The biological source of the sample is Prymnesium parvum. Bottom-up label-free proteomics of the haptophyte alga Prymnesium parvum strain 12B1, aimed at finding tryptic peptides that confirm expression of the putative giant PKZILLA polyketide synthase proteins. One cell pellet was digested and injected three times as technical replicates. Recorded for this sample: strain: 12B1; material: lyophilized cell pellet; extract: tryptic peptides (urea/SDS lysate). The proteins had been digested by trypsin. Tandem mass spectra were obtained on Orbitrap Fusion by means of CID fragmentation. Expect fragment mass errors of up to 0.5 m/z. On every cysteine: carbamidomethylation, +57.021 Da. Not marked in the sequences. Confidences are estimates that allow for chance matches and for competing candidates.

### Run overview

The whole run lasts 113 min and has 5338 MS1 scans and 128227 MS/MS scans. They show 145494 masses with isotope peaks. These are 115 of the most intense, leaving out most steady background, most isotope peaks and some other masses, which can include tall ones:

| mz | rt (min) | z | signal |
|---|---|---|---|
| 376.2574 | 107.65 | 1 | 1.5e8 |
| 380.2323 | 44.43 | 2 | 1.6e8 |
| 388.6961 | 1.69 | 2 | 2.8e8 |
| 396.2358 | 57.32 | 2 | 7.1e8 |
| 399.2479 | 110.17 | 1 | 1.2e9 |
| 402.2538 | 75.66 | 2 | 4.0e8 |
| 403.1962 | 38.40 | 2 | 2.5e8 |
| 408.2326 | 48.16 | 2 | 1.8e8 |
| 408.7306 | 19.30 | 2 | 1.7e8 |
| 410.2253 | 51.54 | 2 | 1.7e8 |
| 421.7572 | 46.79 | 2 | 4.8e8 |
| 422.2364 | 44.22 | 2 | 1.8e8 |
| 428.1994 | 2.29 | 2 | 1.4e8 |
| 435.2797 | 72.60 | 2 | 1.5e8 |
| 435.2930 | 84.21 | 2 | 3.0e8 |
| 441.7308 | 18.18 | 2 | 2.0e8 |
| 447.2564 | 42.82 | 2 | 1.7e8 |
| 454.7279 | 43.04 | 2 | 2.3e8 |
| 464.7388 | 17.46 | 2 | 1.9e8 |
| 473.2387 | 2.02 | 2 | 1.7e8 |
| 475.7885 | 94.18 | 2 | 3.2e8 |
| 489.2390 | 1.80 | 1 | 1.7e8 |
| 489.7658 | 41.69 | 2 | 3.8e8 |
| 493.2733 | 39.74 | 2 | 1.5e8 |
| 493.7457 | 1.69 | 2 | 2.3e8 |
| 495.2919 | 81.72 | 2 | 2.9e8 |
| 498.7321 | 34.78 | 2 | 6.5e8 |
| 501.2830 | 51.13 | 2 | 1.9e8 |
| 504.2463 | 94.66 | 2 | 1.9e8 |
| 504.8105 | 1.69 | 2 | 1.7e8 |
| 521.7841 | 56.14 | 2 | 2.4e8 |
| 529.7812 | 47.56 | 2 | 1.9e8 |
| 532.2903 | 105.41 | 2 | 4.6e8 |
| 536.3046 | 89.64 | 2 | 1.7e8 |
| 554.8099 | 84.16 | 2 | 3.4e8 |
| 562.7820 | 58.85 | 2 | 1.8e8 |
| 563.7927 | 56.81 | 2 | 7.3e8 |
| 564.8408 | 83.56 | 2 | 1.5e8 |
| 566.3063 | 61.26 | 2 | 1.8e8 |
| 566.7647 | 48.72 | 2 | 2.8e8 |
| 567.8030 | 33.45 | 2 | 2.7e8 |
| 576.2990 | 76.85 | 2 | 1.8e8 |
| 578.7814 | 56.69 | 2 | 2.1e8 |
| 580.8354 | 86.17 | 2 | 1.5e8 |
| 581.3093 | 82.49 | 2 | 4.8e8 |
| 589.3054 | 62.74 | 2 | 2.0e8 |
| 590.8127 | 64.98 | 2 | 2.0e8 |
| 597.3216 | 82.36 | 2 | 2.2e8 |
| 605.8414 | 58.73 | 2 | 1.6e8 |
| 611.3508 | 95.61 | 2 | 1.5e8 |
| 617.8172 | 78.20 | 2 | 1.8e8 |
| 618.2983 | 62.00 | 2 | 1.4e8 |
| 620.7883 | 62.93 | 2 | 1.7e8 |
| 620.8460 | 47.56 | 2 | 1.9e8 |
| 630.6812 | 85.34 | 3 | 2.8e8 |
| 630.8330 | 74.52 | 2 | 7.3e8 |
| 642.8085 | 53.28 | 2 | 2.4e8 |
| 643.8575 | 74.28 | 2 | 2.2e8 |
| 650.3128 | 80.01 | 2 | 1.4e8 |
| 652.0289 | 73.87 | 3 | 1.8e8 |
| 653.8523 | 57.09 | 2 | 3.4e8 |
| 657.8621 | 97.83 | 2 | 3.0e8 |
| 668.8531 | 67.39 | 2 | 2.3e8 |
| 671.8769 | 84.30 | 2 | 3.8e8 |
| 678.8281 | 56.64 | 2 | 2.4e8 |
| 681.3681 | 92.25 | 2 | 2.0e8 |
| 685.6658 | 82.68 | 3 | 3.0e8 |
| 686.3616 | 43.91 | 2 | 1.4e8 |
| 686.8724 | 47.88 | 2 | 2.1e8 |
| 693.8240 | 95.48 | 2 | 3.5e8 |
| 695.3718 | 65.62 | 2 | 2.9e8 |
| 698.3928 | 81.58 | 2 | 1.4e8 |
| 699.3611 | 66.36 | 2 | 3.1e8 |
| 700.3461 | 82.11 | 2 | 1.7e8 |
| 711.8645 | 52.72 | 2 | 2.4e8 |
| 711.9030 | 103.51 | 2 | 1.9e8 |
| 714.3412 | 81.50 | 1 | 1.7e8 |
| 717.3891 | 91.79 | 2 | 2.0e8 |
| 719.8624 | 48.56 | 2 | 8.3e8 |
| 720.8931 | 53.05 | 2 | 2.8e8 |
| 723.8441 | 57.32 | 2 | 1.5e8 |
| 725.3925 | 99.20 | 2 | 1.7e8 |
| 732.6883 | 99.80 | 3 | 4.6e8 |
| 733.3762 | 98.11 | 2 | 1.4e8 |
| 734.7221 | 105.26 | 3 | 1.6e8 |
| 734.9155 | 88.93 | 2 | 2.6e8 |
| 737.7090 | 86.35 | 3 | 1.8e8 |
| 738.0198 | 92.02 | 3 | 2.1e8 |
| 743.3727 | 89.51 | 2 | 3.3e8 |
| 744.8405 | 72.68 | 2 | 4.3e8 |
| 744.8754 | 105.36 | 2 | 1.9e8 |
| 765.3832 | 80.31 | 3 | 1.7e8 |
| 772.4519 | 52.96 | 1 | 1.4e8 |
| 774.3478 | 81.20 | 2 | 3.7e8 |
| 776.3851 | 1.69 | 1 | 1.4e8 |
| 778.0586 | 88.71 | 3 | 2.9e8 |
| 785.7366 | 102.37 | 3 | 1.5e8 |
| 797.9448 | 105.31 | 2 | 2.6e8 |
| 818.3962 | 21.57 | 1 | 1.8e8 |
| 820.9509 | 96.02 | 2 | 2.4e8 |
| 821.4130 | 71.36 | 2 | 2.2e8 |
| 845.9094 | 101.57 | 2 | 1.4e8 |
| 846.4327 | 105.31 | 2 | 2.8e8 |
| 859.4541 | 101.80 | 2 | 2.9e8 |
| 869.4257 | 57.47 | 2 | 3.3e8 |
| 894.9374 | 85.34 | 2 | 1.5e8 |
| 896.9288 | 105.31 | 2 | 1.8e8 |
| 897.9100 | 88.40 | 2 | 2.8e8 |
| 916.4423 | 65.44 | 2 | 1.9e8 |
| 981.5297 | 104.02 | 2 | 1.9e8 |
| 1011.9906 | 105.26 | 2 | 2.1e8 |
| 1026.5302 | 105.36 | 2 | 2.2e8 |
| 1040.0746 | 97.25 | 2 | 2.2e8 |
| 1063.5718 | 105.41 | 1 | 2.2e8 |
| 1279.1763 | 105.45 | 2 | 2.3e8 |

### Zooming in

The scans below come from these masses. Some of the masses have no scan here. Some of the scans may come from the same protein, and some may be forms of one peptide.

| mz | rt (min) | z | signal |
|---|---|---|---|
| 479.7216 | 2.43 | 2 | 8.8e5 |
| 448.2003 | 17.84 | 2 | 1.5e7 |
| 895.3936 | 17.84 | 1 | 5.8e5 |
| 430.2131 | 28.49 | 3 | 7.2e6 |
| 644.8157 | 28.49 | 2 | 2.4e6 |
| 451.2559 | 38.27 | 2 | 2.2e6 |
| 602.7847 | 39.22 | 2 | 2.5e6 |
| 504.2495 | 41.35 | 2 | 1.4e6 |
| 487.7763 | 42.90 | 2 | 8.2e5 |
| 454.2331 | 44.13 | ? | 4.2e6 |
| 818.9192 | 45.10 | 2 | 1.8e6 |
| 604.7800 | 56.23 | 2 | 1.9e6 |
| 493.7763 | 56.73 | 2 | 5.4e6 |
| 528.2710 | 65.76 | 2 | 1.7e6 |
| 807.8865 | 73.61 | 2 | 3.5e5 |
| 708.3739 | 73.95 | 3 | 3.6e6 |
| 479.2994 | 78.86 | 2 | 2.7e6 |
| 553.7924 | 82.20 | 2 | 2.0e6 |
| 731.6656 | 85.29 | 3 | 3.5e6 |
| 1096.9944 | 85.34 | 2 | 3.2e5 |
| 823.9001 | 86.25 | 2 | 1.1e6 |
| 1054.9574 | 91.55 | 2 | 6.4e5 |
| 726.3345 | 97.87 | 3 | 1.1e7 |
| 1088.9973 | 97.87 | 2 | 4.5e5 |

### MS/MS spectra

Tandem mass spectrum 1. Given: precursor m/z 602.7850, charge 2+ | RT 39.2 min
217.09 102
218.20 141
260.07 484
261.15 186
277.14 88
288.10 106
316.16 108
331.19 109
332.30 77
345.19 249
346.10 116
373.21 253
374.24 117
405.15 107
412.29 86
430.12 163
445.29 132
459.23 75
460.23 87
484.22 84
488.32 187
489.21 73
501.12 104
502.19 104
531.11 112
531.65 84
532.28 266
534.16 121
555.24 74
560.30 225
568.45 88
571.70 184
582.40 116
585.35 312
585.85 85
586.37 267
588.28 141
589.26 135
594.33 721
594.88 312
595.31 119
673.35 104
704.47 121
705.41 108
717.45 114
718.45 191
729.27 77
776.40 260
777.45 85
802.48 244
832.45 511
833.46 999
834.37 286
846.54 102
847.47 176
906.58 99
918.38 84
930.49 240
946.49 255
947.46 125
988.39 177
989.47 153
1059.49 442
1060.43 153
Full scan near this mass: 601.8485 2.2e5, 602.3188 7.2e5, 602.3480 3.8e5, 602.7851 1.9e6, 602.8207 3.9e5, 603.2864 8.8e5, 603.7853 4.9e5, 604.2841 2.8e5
First choice: SGDIDEEQLAK
Match confidence: 99%
Lower-ranked matches: -
Source protein: Non-specific serine/threonine protein kinase (AB1Y20_017446, A0AB34JP50)
Ion assignments:
| m/z | ion |
|---|---|
| 218.20 | y2 |
| 260.07 | b3 |
| 331.19 | y3 |
| 345.19 | a4 |
| 373.21 | b4 |
| 459.23 | y4 |
| 488.32 | b5 |
| 489.21 | b5 M+1 |
| 588.28 | y5 |
| 717.45 | y6 |
| 729.27 | b7-NH3 |
| 832.45 | y7 |

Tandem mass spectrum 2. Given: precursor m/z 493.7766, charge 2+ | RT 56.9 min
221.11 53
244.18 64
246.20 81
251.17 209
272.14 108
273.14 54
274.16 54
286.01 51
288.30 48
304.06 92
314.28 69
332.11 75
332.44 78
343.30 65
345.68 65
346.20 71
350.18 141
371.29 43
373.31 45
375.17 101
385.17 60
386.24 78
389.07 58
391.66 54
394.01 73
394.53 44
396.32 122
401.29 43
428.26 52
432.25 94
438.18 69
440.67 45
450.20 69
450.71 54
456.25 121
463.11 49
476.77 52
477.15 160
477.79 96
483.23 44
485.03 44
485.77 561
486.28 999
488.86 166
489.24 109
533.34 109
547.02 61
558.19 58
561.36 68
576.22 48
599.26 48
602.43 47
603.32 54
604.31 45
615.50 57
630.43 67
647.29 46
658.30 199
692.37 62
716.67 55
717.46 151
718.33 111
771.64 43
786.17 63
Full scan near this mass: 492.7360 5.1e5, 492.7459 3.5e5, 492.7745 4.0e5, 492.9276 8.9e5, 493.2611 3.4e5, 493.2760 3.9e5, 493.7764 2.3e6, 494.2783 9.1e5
First choice: none found

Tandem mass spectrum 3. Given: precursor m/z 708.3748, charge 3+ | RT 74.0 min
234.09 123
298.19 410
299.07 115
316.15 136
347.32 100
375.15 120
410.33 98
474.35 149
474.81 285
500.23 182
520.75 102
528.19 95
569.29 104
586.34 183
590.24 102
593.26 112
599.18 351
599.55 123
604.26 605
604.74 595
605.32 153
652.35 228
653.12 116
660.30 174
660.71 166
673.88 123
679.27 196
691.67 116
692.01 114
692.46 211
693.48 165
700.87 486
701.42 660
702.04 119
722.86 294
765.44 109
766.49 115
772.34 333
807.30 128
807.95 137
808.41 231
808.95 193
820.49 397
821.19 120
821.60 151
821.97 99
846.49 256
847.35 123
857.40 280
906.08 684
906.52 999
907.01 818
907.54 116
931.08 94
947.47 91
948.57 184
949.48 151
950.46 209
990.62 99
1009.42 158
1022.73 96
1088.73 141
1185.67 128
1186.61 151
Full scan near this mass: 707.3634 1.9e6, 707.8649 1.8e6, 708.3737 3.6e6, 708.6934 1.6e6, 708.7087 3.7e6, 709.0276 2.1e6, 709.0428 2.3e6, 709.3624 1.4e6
First choice: unassigned

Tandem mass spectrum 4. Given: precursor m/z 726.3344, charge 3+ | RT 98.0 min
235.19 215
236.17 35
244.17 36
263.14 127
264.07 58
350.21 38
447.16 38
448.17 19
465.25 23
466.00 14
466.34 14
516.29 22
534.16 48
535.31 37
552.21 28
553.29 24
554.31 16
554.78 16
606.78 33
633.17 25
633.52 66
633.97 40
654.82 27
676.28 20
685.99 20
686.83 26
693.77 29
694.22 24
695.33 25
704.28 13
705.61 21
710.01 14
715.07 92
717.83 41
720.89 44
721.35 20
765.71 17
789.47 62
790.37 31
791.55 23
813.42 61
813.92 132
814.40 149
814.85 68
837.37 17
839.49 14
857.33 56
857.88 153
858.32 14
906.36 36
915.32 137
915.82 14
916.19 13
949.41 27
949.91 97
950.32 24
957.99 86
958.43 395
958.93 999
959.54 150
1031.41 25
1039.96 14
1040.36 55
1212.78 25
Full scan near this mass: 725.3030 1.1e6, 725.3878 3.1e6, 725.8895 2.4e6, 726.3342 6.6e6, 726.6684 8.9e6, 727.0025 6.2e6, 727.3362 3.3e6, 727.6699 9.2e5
First choice: VYSDSPPGEHGFDPMGFIPK
Match confidence: 90%
Lower-ranked matches: -
Source protein: Uncharacterized protein (AB1Y20_013864, A0AB34IE70)
Ion assignments:
| m/z | ion |
|---|---|
| 235.19 | a2 |
| 244.17 | y2 |
| 263.14 | b2 |
| 350.21 | b3 |
| 447.16 | b4-H2O |
| 465.25 | b4 |
| 534.16 | b5-H2O |
| 552.21 | b5 |
| 789.47 | y7 |
| 790.37 | y7 M+1 |
| 813.42 | y15++ |
| 915.32 | b9-NH3 |
| 957.99 | y18++ |

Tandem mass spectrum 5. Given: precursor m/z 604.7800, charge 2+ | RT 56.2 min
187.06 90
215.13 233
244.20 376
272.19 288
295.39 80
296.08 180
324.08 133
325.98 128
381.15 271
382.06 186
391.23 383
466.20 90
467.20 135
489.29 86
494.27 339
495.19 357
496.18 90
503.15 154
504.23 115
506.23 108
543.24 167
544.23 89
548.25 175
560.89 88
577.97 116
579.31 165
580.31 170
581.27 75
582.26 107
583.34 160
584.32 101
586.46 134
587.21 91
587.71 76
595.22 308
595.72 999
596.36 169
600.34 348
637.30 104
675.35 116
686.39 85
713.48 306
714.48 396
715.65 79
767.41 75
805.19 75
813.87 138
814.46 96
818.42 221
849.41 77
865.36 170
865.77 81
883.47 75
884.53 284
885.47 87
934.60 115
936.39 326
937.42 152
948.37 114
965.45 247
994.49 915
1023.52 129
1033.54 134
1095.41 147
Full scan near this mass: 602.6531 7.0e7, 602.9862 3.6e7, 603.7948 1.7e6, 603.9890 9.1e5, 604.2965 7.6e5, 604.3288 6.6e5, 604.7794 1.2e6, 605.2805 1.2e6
First choice: ITENNMDFPK
Match confidence: 99%
Lower-ranked matches: -
Source protein: Non-specific serine/threonine protein kinase (AB1Y20_017446, A0AB34JP50)
Ion assignments:
| m/z | ion |
|---|---|
| 215.13 | b2 |
| 244.20 | y2 |
| 391.23 | y3 |
| 489.29 | y4-NH3 |
| 506.23 | y4 |
| 548.25 | y9++ |
| 595.72 | prec-H2O++ |
| 637.30 | y5 |
| 675.35 | a6 |
| 686.39 | b6-NH3 |
| 818.42 | b7 |
| 865.36 | y7 |
| 948.37 | b8-NH3 |
| 965.45 | b8 |
| 994.49 | y8 |
| 1095.41 | y9 |

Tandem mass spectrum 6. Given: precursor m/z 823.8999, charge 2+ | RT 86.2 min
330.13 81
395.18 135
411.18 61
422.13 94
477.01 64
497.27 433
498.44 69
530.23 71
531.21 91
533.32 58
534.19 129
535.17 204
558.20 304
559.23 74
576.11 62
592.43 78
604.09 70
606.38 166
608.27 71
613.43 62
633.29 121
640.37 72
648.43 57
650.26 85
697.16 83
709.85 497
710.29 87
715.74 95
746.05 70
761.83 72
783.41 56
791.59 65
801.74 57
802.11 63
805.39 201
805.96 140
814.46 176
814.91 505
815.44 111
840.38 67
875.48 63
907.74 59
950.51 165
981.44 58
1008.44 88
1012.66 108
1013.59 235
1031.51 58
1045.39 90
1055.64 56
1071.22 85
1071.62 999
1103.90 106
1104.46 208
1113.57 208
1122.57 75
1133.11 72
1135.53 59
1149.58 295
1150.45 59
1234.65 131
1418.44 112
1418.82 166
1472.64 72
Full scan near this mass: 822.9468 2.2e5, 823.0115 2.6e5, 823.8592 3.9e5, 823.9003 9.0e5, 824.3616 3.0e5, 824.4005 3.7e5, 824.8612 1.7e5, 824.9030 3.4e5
First choice: NNPSYPVELEESLR
Match confidence: 99%
Lower-ranked matches: -
Source protein: Sugar phosphate phosphatase (AB1Y20_018980, A0AB34JPQ9)
Ion assignments:
| m/z | ion |
|---|---|
| 395.18 | b4-H2O |
| 558.20 | b5-H2O |
| 576.11 | b5 |
| 633.29 | y5 |
| 709.85 | y12++ |
| 814.91 | prec-H2O++ |
| 875.48 | y7 |
| 1071.62 | y9 |
| 1234.65 | y10 |
| 1418.82 | y12 |
| 1472.64 | b13 |

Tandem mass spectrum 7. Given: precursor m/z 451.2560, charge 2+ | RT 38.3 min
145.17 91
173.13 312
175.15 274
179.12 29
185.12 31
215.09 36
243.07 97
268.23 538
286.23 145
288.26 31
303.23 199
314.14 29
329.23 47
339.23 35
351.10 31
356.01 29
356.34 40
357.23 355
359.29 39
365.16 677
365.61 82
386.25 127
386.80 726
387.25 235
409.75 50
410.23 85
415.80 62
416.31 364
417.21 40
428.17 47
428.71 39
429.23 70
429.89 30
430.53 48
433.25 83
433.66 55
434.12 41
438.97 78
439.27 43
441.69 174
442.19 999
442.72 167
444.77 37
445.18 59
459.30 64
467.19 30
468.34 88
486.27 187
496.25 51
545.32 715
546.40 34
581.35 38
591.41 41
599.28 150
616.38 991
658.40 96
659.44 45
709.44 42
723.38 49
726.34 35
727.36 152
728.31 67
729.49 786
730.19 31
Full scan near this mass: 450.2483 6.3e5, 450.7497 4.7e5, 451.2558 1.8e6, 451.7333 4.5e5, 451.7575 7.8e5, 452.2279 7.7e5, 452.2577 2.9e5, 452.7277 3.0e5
First choice: ATLAEIQR
Match confidence: 50%
Lower-ranked matches: ATIAELQR - 50%
The sequence fits with Ile and with Leu.
Source protein: Cilia- and flagella-associated protein 157 (AB1Y20_009615, A0AB34K1B3)
Ion assignments, assuming the first:
| m/z | ion |
|---|---|
| 145.17 | a2 |
| 173.13 | b2 |
| 175.15 | y1 |
| 268.23 | b3-H2O |
| 286.23 | b3 |
| 303.23 | y2 |
| 329.23 | a4 |
| 339.23 | b4-H2O |
| 357.23 | b4 |
| 365.16 | y6++ |
| 415.80 | y7++ |
| 416.31 | y3 |
| 417.21 | y3 M+1 |
| 442.19 | prec-H2O++ |
| 468.34 | b5-H2O |
| 486.27 | b5 |
| 545.32 | y4 |
| 546.40 | y4 M+1 |
| 581.35 | b6-H2O |
| 599.28 | b6 |
| 616.38 | y5 |
| 709.44 | b7-H2O |
| 727.36 | b7 |
| 728.31 | b7 M+1 |
| 729.49 | y6 |

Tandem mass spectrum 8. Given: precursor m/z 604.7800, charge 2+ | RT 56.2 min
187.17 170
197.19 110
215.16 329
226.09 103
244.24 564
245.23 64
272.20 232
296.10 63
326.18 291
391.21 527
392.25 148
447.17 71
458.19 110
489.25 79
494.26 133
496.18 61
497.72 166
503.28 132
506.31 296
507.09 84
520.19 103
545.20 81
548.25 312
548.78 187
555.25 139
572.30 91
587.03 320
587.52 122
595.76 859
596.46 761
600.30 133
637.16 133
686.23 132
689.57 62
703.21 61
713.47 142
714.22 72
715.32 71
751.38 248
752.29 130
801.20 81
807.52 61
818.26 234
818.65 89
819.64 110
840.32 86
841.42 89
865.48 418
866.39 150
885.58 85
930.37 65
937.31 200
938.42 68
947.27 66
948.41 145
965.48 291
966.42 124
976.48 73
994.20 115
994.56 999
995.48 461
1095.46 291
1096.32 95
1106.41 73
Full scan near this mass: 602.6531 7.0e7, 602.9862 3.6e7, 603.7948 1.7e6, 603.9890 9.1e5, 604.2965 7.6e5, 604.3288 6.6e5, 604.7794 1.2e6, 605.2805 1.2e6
The same precursor as scan 5 and at about the same time. Shared peaks include scan 5's b8, y2, y3, y4, y7, y8, y9 and y9++.
First choice: ITENNMDFPK
Match confidence: 99%
Lower-ranked matches: -
Source protein: Non-specific serine/threonine protein kinase (AB1Y20_017446, A0AB34JP50)
Ion assignments:
| m/z | ion |
|---|---|
| 187.17 | a2 |
| 197.19 | b2-H2O |
| 215.16 | b2 |
| 244.24 | y2 |
| 326.18 | b3-H2O |
| 391.21 | y3 |
| 392.25 | y3 M+1 |
| 458.19 | b4 |
| 489.25 | y4-NH3 |
| 497.72 | y8++ |
| 506.31 | y4 |
| 548.25 | y9++ |
| 555.25 | b5-NH3 |
| 572.30 | b5 |
| 595.76 | prec-H2O++ |
| 686.23 | b6-NH3 |
| 703.21 | b6 |
| 751.38 | y6 |
| 752.29 | y6 M+1 |
| 818.26 | b7 |
| 865.48 | y7 |
| 866.39 | y7 M+1 |
| 948.41 | b8-NH3 |
| 965.48 | b8 |
| 966.42 | b8 M+1 |
| 976.48 | y8-H2O |
| 994.56 | y8 |
| 995.48 | y8 M+1 |
| 1095.46 | y9 |
| 1096.32 | y9 M+1 |

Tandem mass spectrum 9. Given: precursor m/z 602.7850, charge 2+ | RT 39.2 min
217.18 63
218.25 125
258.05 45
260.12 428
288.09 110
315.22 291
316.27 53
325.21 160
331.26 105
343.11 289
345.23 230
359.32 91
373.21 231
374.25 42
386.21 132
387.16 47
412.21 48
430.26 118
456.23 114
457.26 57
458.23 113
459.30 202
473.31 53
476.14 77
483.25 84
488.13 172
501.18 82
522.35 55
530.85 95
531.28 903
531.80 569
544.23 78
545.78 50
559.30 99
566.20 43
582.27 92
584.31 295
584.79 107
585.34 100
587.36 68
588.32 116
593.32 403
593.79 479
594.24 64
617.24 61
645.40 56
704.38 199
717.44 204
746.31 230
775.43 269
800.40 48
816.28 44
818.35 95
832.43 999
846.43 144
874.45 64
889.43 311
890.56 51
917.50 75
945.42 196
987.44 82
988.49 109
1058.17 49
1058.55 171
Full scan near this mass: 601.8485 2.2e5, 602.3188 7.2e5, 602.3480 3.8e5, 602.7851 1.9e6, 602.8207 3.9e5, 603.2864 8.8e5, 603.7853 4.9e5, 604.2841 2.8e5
Same precursor as scan 1 and at about the same time. The peaks in common include scan 1's b4, b5, y2, y3, y4, y5, y6 and y7.
First choice: SGDIDEEQLAK
Match confidence: 99%
Lower-ranked matches: -
Source protein: Non-specific serine/threonine protein kinase (AB1Y20_017446, A0AB34JP50)
Ion assignments:
| m/z | ion |
|---|---|
| 218.25 | y2 |
| 260.12 | b3 |
| 331.26 | y3 |
| 345.23 | a4 |
| 359.32 | y6++ |
| 373.21 | b4 |
| 374.25 | b4 M+1 |
| 459.30 | y4 |
| 473.31 | y8++ |
| 488.13 | b5 |
| 530.85 | y9++ |
| 559.30 | y10++ |
| 588.32 | y5 |
| 593.79 | prec-H2O++ |
| 617.24 | b6 |
| 717.44 | y6 |
| 746.31 | b7 |
| 832.43 | y7 |
| 874.45 | b8 |
| 945.42 | y8 |
| 987.44 | b9 |
| 1058.55 | b10 |

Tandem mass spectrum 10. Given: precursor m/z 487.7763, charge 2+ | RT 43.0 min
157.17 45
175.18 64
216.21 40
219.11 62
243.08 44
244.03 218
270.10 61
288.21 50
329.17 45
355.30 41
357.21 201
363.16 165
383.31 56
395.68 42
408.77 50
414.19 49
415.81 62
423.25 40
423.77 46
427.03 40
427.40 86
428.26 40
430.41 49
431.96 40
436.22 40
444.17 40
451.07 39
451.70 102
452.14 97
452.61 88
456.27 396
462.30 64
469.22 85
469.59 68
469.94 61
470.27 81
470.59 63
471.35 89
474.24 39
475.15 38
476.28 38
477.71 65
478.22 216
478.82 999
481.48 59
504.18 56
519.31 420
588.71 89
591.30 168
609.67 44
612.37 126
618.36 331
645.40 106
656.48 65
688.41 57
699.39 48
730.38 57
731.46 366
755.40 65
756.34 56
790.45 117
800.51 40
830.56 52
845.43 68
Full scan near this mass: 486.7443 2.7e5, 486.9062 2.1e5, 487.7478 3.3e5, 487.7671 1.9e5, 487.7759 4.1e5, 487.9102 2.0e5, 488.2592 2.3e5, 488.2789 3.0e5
First choice: SGVLVGVSEK
Match confidence: 99%
Lower-ranked matches: -
Source protein: Sugar phosphate phosphatase (AB1Y20_018980, A0AB34JPQ9)
Ion assignments:
| m/z | ion |
|---|---|
| 216.21 | a3 |
| 244.03 | b3 |
| 329.17 | a4 |
| 357.21 | b4 |
| 363.16 | y3 |
| 456.27 | b5 |
| 462.30 | y4 |
| 478.82 | prec-H2O++ |
| 519.31 | y5 |
| 612.37 | b7 |
| 618.36 | y6 |
| 699.39 | b8 |
| 731.46 | y7 |
| 830.56 | y8 |

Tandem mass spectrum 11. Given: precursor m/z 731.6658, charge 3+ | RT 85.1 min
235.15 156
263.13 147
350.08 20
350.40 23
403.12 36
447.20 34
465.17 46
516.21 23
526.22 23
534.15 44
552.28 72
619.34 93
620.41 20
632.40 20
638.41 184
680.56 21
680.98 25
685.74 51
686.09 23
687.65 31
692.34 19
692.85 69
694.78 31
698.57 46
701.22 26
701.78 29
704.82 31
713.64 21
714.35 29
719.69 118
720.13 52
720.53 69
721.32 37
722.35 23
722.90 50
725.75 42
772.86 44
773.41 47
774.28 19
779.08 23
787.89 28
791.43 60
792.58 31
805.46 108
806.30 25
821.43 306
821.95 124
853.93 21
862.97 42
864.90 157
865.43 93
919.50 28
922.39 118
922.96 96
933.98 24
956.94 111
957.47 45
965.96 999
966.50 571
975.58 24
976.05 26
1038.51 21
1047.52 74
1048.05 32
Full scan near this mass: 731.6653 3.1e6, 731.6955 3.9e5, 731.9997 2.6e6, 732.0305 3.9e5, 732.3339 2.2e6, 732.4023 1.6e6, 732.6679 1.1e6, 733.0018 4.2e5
Relative to scan 4, the neutral mass is about 15.99 Da heavier. The peaks in common include that scan's b2, b3, b4 and b5. Shifted by that mass, divided by the ion's charge: that scan's y7 to 805.46, y15++ to 821.43, y18++ to 965.96.
First choice: VYSDSPPGEHGFDPM(ox)GFIPK
Match confidence: 90%
Lower-ranked matches: -
Source protein: Uncharacterized protein (AB1Y20_013864, A0AB34IE70)
Ion assignments:
| m/z | ion |
|---|---|
| 235.15 | a2 |
| 263.13 | b2 |
| 350.40 | b3 |
| 447.20 | b4-H2O |
| 465.17 | b4 |
| 552.28 | b5 |
| 694.78 | b13++ |
| 772.86 | y14++ |
| 805.46 | y7 |
| 806.30 | y7 M+1 |
| 821.43 | y15++ |
| 864.90 | y16++ |
| 922.39 | y17++ |
| 956.94 | y18-H2O++ |
| 965.96 | y18++ |
| 975.58 | b18++ |
| 1047.52 | y19++ |

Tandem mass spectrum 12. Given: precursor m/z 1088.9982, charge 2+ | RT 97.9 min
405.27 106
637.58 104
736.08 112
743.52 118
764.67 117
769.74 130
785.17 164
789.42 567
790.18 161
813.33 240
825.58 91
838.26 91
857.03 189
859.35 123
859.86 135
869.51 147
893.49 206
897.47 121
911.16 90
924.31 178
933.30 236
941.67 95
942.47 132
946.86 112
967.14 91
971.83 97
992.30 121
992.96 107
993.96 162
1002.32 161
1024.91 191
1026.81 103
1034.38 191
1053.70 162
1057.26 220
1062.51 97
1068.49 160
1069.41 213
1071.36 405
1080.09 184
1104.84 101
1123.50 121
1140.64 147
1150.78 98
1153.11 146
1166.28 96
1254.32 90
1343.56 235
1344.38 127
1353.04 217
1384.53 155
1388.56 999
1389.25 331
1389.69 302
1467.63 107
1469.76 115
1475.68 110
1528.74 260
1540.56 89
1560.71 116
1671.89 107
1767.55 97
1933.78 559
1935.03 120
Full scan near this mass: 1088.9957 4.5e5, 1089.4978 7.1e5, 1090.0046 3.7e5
Against scan 11, the neutral mass is about 15.99 Da lighter. Shifted by that mass, divided by the ion's charge: scan 11's y7 to 789.42, y15++ to 813.33, y16++ to 857.03.
First choice: VYSDSPPGEHGFDPMGFIPK
Match confidence: 90%
Lower-ranked matches: -
Source protein: Uncharacterized protein (AB1Y20_013864, A0AB34IE70)
Ion assignments:
| m/z | ion |
|---|---|
| 743.52 | b14++ |
| 789.42 | y7 |
| 813.33 | y15++ |
| 857.03 | y16++ |
| 1069.41 | b10 |
| 1080.09 | prec-H2O++ |
| 1388.56 | b13 |
| 1467.63 | b14-H2O |
| 1528.74 | y14 |
| 1933.78 | b18 |

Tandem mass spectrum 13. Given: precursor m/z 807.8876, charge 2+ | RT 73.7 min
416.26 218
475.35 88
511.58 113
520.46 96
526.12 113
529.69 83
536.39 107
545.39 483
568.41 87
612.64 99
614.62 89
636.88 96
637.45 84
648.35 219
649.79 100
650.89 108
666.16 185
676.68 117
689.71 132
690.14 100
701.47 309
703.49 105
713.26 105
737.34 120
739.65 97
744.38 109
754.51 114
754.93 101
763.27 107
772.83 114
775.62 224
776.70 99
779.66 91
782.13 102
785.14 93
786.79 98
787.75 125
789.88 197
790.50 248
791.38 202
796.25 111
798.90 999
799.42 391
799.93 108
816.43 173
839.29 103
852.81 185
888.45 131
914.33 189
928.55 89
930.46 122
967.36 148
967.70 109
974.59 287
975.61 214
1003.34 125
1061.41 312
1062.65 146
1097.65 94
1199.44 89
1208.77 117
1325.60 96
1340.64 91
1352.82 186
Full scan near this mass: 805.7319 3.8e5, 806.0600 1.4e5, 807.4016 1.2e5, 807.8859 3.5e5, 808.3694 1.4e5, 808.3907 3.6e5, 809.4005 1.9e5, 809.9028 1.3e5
First choice: YVGSFSGTDGVELQR
Match confidence: 99%
Lower-ranked matches: -
Source protein: alpha-1,2-Mannosidase (AB1Y20_009041, A0AB34K0G5)
Ion assignments:
| m/z | ion |
|---|---|
| 416.26 | y3 |
| 536.39 | b5-H2O |
| 545.39 | y4 |
| 648.35 | y12++ |
| 701.47 | y6 |
| 798.90 | prec-H2O++ |
| 816.43 | y7 |
| 914.33 | b9 |
| 974.59 | y9 |
| 975.61 | y9 M+1 |
| 1061.41 | y10 |
| 1199.44 | b12 |
| 1208.77 | y11 |
| 1352.82 | y13 |

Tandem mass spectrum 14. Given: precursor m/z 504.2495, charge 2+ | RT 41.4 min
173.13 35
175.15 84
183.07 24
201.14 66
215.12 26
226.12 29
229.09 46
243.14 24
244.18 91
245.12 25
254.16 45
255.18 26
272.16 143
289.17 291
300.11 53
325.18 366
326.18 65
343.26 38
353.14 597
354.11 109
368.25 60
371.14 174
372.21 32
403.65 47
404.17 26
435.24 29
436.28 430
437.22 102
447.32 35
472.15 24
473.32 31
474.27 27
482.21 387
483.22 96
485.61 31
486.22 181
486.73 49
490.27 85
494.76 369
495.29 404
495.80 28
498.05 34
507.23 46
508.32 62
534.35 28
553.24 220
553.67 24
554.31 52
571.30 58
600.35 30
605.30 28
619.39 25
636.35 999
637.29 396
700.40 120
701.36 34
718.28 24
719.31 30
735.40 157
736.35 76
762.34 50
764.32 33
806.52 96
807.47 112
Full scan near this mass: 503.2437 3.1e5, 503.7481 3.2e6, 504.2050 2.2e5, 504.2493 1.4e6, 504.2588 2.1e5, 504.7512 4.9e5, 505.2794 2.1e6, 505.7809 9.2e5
First choice: EAAVEAFNR picked at isotope +1
Match confidence: 90%
Lower-ranked matches: LCEAYVPR - 5%
Different peptides fit this precursor.
Source protein: xanthine dehydrogenase (AB1Y20_010508, A0AB34ISG0)
Ion assignments, assuming the first:
| m/z | ion |
|---|---|
| 173.13 | a2 |
| 175.15 | y1 |
| 183.07 | b2-H2O |
| 201.14 | b2 |
| 244.18 | a3 |
| 272.16 | b3 |
| 289.17 | y2 |
| 343.26 | a4 |
| 353.14 | b4-H2O |
| 354.11 | b4-H2O M+1 |
| 368.25 | y6++ |
| 371.14 | b4 |
| 372.21 | b4 M+1 |
| 436.28 | y3 |
| 437.22 | y3 M+1 |
| 482.21 | b5-H2O |
| 483.22 | b5-H2O M+1 |
| 490.27 | y4-NH3 |
| 494.76 | prec-H2O++ |
| 507.23 | y4 |
| 553.24 | b6-H2O |
| 571.30 | b6 |
| 619.39 | y5-NH3 |
| 636.35 | y5 |
| 637.29 | y5 M+1 |
| 700.40 | b7-H2O |
| 701.36 | b7-H2O M+1 |
| 718.28 | b7 |
| 735.40 | y6 |
| 736.35 | y6 M+1 |
| 806.52 | y7 |

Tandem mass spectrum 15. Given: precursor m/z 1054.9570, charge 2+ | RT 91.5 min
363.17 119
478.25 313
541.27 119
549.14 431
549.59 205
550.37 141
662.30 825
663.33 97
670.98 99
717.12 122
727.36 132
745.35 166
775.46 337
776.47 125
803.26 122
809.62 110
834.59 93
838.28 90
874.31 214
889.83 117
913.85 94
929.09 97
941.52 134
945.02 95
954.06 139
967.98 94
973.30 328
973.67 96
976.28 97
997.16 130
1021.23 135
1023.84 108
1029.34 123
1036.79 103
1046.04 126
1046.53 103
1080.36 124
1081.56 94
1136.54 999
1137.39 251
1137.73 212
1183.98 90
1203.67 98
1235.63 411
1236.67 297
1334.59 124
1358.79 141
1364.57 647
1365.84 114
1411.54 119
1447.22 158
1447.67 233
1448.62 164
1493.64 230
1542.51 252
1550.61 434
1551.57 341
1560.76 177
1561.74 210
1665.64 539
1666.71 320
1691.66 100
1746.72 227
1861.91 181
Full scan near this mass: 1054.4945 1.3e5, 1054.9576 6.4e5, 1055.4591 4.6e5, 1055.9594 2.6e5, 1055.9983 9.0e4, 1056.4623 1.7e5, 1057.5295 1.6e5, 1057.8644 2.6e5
First choice: ASEGVDGEEVDDMLLADDTK
Match confidence: 99%
Lower-ranked matches: -
Source protein: Sugar phosphate phosphatase (AB1Y20_018980, A0AB34JPQ9)
Ion assignments:
| m/z | ion |
|---|---|
| 363.17 | y3 |
| 478.25 | y4 |
| 541.27 | b6-H2O |
| 549.14 | y5 |
| 662.30 | y6 |
| 663.33 | y6 M+1 |
| 727.36 | b8-H2O |
| 745.35 | b8 |
| 775.46 | y7 |
| 776.47 | y7 M+1 |
| 874.31 | b9 |
| 973.30 | b10 |
| 976.28 | y18++ |
| 1046.04 | prec-H2O++ |
| 1136.54 | y10 |
| 1137.39 | y10 M+1 |
| 1203.67 | b12 |
| 1235.63 | y11 |
| 1236.67 | y11 M+1 |
| 1334.59 | b13 |
| 1364.57 | y12 |
| 1447.67 | b14 |
| 1448.62 | b14 M+1 |
| 1493.64 | y13 |
| 1550.61 | y14 |
| 1551.57 | y14 M+1 |
| 1560.76 | b15 |
| 1561.74 | b15 M+1 |
| 1665.64 | y15 |
| 1666.71 | y15 M+1 |
| 1746.72 | b17 |
| 1861.91 | b18 |

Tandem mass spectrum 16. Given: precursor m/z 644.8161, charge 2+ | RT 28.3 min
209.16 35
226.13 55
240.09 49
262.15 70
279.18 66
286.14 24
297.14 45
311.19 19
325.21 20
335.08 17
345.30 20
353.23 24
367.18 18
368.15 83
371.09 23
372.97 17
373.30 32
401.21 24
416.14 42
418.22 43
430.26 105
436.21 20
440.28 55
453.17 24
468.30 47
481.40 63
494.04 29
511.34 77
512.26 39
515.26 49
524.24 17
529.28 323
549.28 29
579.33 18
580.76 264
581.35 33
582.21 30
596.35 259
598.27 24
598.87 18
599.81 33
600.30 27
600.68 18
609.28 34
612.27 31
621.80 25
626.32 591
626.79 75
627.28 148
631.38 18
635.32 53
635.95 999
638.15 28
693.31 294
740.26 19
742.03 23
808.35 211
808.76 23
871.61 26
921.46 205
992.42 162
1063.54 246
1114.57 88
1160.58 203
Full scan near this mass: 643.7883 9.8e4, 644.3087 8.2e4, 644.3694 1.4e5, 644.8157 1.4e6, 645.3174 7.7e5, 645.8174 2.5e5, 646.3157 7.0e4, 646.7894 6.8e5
First choice: KPAALDGSMAGDR
Match confidence: 99%
Lower-ranked matches: -
Source protein: Uncharacterized protein (AB1Y20_013864, A0AB34IE70)
Ion assignments:
| m/z | ion |
|---|---|
| 209.16 | b2-NH3 |
| 226.13 | b2 |
| 279.18 | b3-H2O |
| 297.14 | b3 |
| 368.15 | b4 |
| 401.21 | y4-NH3 |
| 418.22 | y4 |
| 481.40 | b5 |
| 549.28 | y5 |
| 579.33 | b6-NH3 |
| 580.76 | y12++ |
| 596.35 | b6 |
| 635.32 | b7-H2O |
| 635.95 | prec-H2O++ |
| 693.31 | y7 |
| 808.35 | y8 |
| 921.46 | y9 |
| 992.42 | y10 |
| 1063.54 | y11 |
| 1114.57 | b12 |
| 1160.58 | y12 |

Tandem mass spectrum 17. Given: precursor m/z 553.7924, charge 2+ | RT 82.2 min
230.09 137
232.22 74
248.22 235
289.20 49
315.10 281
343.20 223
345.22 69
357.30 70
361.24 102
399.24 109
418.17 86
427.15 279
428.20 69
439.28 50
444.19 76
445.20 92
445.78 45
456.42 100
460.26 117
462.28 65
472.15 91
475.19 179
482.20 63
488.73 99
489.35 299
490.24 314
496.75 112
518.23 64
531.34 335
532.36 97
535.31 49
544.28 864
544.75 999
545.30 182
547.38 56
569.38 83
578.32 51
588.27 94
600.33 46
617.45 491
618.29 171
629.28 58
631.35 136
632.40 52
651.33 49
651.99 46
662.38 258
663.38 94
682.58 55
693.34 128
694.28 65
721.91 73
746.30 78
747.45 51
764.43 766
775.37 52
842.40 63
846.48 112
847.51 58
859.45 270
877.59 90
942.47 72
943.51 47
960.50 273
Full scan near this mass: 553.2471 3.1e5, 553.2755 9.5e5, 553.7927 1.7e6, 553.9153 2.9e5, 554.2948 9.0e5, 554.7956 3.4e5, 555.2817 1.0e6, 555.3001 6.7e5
First choice: GGDLFQQLTK
Match confidence: 99%
Lower-ranked matches: -
Source protein: Non-specific serine/threonine protein kinase (AB1Y20_017446, A0AB34JP50)
Ion assignments:
| m/z | ion |
|---|---|
| 230.09 | b3 |
| 248.22 | y2 |
| 315.10 | a4 |
| 343.20 | b4 |
| 361.24 | y3 |
| 439.28 | y7++ |
| 462.28 | a5 |
| 489.35 | y4 |
| 490.24 | b5 |
| 496.75 | y8++ |
| 544.75 | prec-H2O++ |
| 617.45 | y5 |
| 746.30 | b7 |
| 764.43 | y6 |
| 842.40 | b8-NH3 |
| 859.45 | b8 |
| 877.59 | y7 |
| 942.47 | b9-H2O |
| 960.50 | b9 |

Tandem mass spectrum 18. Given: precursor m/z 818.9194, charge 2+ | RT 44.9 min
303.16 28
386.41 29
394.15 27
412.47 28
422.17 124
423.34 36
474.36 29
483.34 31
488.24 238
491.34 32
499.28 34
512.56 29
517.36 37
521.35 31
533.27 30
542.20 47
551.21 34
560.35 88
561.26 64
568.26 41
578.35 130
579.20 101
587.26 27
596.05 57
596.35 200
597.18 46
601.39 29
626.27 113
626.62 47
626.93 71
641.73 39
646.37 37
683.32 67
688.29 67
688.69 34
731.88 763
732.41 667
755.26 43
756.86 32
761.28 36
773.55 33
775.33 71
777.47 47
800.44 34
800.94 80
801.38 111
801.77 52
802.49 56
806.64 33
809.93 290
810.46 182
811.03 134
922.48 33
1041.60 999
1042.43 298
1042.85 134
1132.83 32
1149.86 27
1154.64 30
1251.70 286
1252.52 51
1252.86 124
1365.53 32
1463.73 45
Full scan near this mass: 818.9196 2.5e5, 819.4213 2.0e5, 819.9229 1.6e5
First choice: SSPNPLPQQTVAQNR
Match confidence: 99%
Lower-ranked matches: -
Source protein: Non-specific serine/threonine protein kinase (AB1Y20_017446, A0AB34JP50)
Ion assignments:
| m/z | ion |
|---|---|
| 483.34 | b5 |
| 488.24 | y4 |
| 521.35 | y9++ |
| 568.26 | a6 |
| 578.35 | b6-H2O |
| 587.26 | y5 |
| 596.35 | b6 |
| 597.18 | b6 M+1 |
| 626.27 | y11++ |
| 683.32 | y12++ |
| 688.29 | y6 |
| 731.88 | y13++ |
| 809.93 | prec-H2O++ |
| 1041.60 | y9 |
| 1042.43 | y9 M+1 |
| 1154.64 | y10 |
| 1251.70 | y11 |
| 1252.52 | y11 M+1 |

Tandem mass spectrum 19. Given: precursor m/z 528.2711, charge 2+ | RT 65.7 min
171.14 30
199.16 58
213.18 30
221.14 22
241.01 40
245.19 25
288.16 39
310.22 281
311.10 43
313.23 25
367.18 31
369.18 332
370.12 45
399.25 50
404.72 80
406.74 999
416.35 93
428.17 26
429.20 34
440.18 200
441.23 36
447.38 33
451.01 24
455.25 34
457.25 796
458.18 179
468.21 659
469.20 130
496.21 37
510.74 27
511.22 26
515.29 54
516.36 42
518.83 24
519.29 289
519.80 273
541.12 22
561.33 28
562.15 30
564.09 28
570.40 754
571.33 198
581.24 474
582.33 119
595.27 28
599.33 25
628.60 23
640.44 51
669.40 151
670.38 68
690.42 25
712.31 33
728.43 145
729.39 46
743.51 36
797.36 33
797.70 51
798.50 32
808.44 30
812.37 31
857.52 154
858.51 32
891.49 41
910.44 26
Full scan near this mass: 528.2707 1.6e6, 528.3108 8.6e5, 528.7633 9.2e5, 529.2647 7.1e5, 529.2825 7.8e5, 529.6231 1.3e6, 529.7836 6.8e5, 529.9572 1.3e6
First choice: EEQVLFYK
Match confidence: 99%
Lower-ranked matches: -
Source protein: Non-specific serine/threonine protein kinase (AB1Y20_017446, A0AB34JP50)
Ion assignments:
| m/z | ion |
|---|---|
| 310.22 | y2 |
| 369.18 | b3-H2O |
| 399.25 | y6++ |
| 440.18 | y3-NH3 |
| 441.23 | y3-NH3 M+1 |
| 457.25 | y3 |
| 458.18 | y3 M+1 |
| 468.21 | b4-H2O |
| 519.29 | prec-H2O++ |
| 570.40 | y4 |
| 571.33 | y4 M+1 |
| 581.24 | b5-H2O |
| 599.33 | b5 |
| 669.40 | y5 |
| 670.38 | y5 M+1 |
| 728.43 | b6-H2O |
| 891.49 | b7-H2O |

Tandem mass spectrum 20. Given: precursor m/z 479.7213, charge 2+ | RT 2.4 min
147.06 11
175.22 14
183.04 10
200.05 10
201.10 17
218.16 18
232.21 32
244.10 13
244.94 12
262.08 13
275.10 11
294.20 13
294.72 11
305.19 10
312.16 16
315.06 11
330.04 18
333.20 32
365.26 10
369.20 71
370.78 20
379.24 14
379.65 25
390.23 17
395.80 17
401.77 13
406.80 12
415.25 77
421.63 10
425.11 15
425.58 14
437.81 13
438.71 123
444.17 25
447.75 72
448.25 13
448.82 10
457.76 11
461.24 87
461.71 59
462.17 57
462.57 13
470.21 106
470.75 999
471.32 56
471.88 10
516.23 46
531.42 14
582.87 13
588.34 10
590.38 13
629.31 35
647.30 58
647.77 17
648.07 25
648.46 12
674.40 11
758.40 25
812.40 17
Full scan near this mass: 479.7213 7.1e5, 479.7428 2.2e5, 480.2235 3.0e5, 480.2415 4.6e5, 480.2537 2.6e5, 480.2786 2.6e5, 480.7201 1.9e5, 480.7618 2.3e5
First choice: EAELM(ox)HGR
Match confidence: 99%
Lower-ranked matches: -
Source protein: Uncharacterized protein (AB1Y20_013864, A0AB34IE70)
Ion assignments:
| m/z | ion |
|---|---|
| 232.21 | y2 |
| 369.20 | y3 |
| 370.78 | y6-H2O++ |
| 379.65 | y6++ |
| 470.75 | prec-H2O++ |
| 516.23 | y4 |
| 629.31 | y5 |
| 758.40 | y6 |

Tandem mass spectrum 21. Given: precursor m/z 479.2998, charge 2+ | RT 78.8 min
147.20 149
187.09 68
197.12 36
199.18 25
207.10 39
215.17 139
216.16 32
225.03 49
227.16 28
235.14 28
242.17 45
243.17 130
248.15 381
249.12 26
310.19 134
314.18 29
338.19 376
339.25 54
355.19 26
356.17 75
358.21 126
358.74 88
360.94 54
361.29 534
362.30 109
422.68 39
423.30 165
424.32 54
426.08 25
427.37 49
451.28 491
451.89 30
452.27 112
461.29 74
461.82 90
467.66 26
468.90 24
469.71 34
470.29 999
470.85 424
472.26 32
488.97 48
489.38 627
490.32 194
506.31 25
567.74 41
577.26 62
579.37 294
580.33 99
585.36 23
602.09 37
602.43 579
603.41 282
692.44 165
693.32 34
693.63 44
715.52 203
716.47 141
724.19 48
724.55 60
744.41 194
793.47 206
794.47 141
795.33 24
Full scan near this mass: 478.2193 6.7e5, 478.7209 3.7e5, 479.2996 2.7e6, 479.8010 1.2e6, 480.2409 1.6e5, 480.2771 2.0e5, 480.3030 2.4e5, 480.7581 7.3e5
First choice: ELILQLTK
Match confidence: 99%
Lower-ranked matches: -
Source protein: Non-specific serine/threonine protein kinase (AB1Y20_017446, A0AB34JP50)
Ion assignments:
| m/z | ion |
|---|---|
| 147.20 | y1 |
| 215.17 | a2 |
| 243.17 | b2 |
| 248.15 | y2 |
| 338.19 | b3-H2O |
| 356.17 | b3 |
| 358.21 | y6++ |
| 361.29 | y3 |
| 362.30 | y3 M+1 |
| 451.28 | b4-H2O |
| 470.29 | prec-H2O++ |
| 489.38 | y4 |
| 490.32 | y4 M+1 |
| 579.37 | b5-H2O |
| 585.36 | y5-NH3 |
| 602.43 | y5 |
| 603.41 | y5 M+1 |
| 692.44 | b6-H2O |
| 693.32 | b6-H2O M+1 |
| 715.52 | y6 |
| 793.47 | b7-H2O |

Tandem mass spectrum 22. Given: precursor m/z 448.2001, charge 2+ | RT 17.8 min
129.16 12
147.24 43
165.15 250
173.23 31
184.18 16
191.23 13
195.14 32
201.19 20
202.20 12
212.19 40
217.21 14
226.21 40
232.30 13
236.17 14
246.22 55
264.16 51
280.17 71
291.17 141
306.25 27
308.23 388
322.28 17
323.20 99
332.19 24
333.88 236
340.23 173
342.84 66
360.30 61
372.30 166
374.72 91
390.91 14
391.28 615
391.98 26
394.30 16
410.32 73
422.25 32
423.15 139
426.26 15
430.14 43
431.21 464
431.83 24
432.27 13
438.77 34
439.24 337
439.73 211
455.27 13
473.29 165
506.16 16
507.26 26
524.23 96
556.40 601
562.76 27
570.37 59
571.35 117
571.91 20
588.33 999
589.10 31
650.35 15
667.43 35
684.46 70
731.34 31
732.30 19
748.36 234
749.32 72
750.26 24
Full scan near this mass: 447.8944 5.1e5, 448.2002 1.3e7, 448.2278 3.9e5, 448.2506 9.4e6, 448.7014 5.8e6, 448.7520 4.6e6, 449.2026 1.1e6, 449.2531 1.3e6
First choice: FCDTPQK
Match confidence: 99%
Lower-ranked matches: -
Source protein: Uncharacterized protein (AB1Y20_013864, A0AB34IE70)
Ion assignments:
| m/z | ion |
|---|---|
| 147.24 | y1 |
| 280.17 | a2 |
| 308.23 | b2 |
| 372.30 | y3 |
| 374.72 | y6++ |
| 423.15 | b3 |
| 439.24 | prec-H2O++ |
| 473.29 | y4 |
| 524.23 | b4 |
| 570.37 | y5-H2O |
| 571.35 | y5-NH3 |
| 588.33 | y5 |
| 748.36 | y6 |
| 749.32 | b6 |
| 750.26 | b6 M+1 |

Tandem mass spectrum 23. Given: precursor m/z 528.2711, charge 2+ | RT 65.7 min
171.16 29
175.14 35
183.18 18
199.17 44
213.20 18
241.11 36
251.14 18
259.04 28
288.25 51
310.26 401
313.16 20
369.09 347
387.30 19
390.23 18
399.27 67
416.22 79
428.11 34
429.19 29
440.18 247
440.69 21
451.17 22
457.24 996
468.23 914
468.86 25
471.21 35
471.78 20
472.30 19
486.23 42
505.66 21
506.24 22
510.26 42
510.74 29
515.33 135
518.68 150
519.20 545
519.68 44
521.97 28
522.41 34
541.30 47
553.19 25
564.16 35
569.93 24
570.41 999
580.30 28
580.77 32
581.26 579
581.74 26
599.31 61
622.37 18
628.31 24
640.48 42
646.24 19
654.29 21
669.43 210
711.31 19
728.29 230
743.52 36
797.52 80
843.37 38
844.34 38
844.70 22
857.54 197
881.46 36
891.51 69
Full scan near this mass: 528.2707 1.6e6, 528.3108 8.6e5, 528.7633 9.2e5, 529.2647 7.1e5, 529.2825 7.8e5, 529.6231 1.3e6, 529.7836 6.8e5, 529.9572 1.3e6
Same precursor as scan 19 and at about the same time. Shared peaks include scan 19's b5, y2, y3, y4, y5 and y6++.
First choice: EEQVLFYK
Match confidence: 99%
Lower-ranked matches: -
Source protein: Non-specific serine/threonine protein kinase (AB1Y20_017446, A0AB34JP50)
Ion assignments:
| m/z | ion |
|---|---|
| 241.11 | b2-H2O |
| 259.04 | b2 |
| 310.26 | y2 |
| 369.09 | b3-H2O |
| 399.27 | y6++ |
| 440.18 | y3-NH3 |
| 457.24 | y3 |
| 468.23 | b4-H2O |
| 486.23 | b4 |
| 519.20 | prec-H2O++ |
| 570.41 | y4 |
| 581.26 | b5-H2O |
| 599.31 | b5 |
| 669.43 | y5 |
| 728.29 | b6-H2O |
| 797.52 | y6 |
| 881.46 | a7 |
| 891.51 | b7-H2O |

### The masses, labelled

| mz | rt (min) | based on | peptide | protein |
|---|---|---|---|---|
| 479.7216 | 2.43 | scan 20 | EAELM(ox)HGR | Uncharacterized protein (A0AB34IE70) |
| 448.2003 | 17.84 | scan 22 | FCDTPQK | Uncharacterized protein (A0AB34IE70) |
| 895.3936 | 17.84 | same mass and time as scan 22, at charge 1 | FCDTPQK | Uncharacterized protein (A0AB34IE70) |
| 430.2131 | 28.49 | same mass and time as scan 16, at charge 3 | KPAALDGSMAGDR | Uncharacterized protein (A0AB34IE70) |
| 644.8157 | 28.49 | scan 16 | KPAALDGSMAGDR | Uncharacterized protein (A0AB34IE70) |
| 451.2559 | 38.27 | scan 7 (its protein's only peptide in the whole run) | ATLAEIQR (I or L uncertain) | Cilia- and flagella-associated protein 157 (A0AB34K1B3) (rests on one peptide) |
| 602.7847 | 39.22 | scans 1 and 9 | SGDIDEEQLAK | Non-specific serine/threonine protein kinase (A0AB34JP50) |
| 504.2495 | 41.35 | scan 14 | EAAVEAFNR picked at isotope +1 | xanthine dehydrogenase (A0AB34ISG0) |
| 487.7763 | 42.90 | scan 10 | SGVLVGVSEK | Sugar phosphate phosphatase (A0AB34JPQ9) |
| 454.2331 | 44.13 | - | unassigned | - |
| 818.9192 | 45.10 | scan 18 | SSPNPLPQQTVAQNR | Non-specific serine/threonine protein kinase (A0AB34JP50) |
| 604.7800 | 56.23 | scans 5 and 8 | ITENNMDFPK | Non-specific serine/threonine protein kinase (A0AB34JP50) |
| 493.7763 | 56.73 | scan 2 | unassigned | - |
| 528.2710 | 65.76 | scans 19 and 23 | EEQVLFYK | Non-specific serine/threonine protein kinase (A0AB34JP50) |
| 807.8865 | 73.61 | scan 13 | YVGSFSGTDGVELQR | alpha-1,2-Mannosidase (A0AB34K0G5) |
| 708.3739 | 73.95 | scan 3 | unassigned | - |
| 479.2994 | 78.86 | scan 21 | ELILQLTK | Non-specific serine/threonine protein kinase (A0AB34JP50) |
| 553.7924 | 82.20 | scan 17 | GGDLFQQLTK | Non-specific serine/threonine protein kinase (A0AB34JP50) |
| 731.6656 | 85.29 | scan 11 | VYSDSPPGEHGFDPM(ox)GFIPK | Uncharacterized protein (A0AB34IE70) |
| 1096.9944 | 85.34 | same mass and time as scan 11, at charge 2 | VYSDSPPGEHGFDPM(ox)GFIPK | Uncharacterized protein (A0AB34IE70) |
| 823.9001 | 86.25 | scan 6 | NNPSYPVELEESLR | Sugar phosphate phosphatase (A0AB34JPQ9) |
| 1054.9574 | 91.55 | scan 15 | ASEGVDGEEVDDMLLADDTK | Sugar phosphate phosphatase (A0AB34JPQ9) |
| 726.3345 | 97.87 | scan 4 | VYSDSPPGEHGFDPMGFIPK | Uncharacterized protein (A0AB34IE70) |
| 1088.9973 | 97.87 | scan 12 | VYSDSPPGEHGFDPMGFIPK | Uncharacterized protein (A0AB34IE70) |

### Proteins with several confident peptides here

- Scans 1, 5, 8, 9, 17, 18, 19, 21 and 23: 6 peptides of Non-specific serine/threonine protein kinase (AB1Y20_017446, A0AB34JP50). These scans cover residues 73-83, 225-234, 387-404, 416-423 and 446-460 of its 512 residues.
- Scans 4, 11, 12, 16, 20 and 22: 4 peptides of Uncharacterized protein (AB1Y20_013864, A0AB34IE70). These scans cover residues 50-62, 85-92 and 152-178 of its 214 residues.
- Scans 6, 10 and 15: 3 peptides of Sugar phosphate phosphatase (AB1Y20_018980, A0AB34JPQ9). These scans cover residues 46-59, 183-202 and 365-374 of its 400 residues.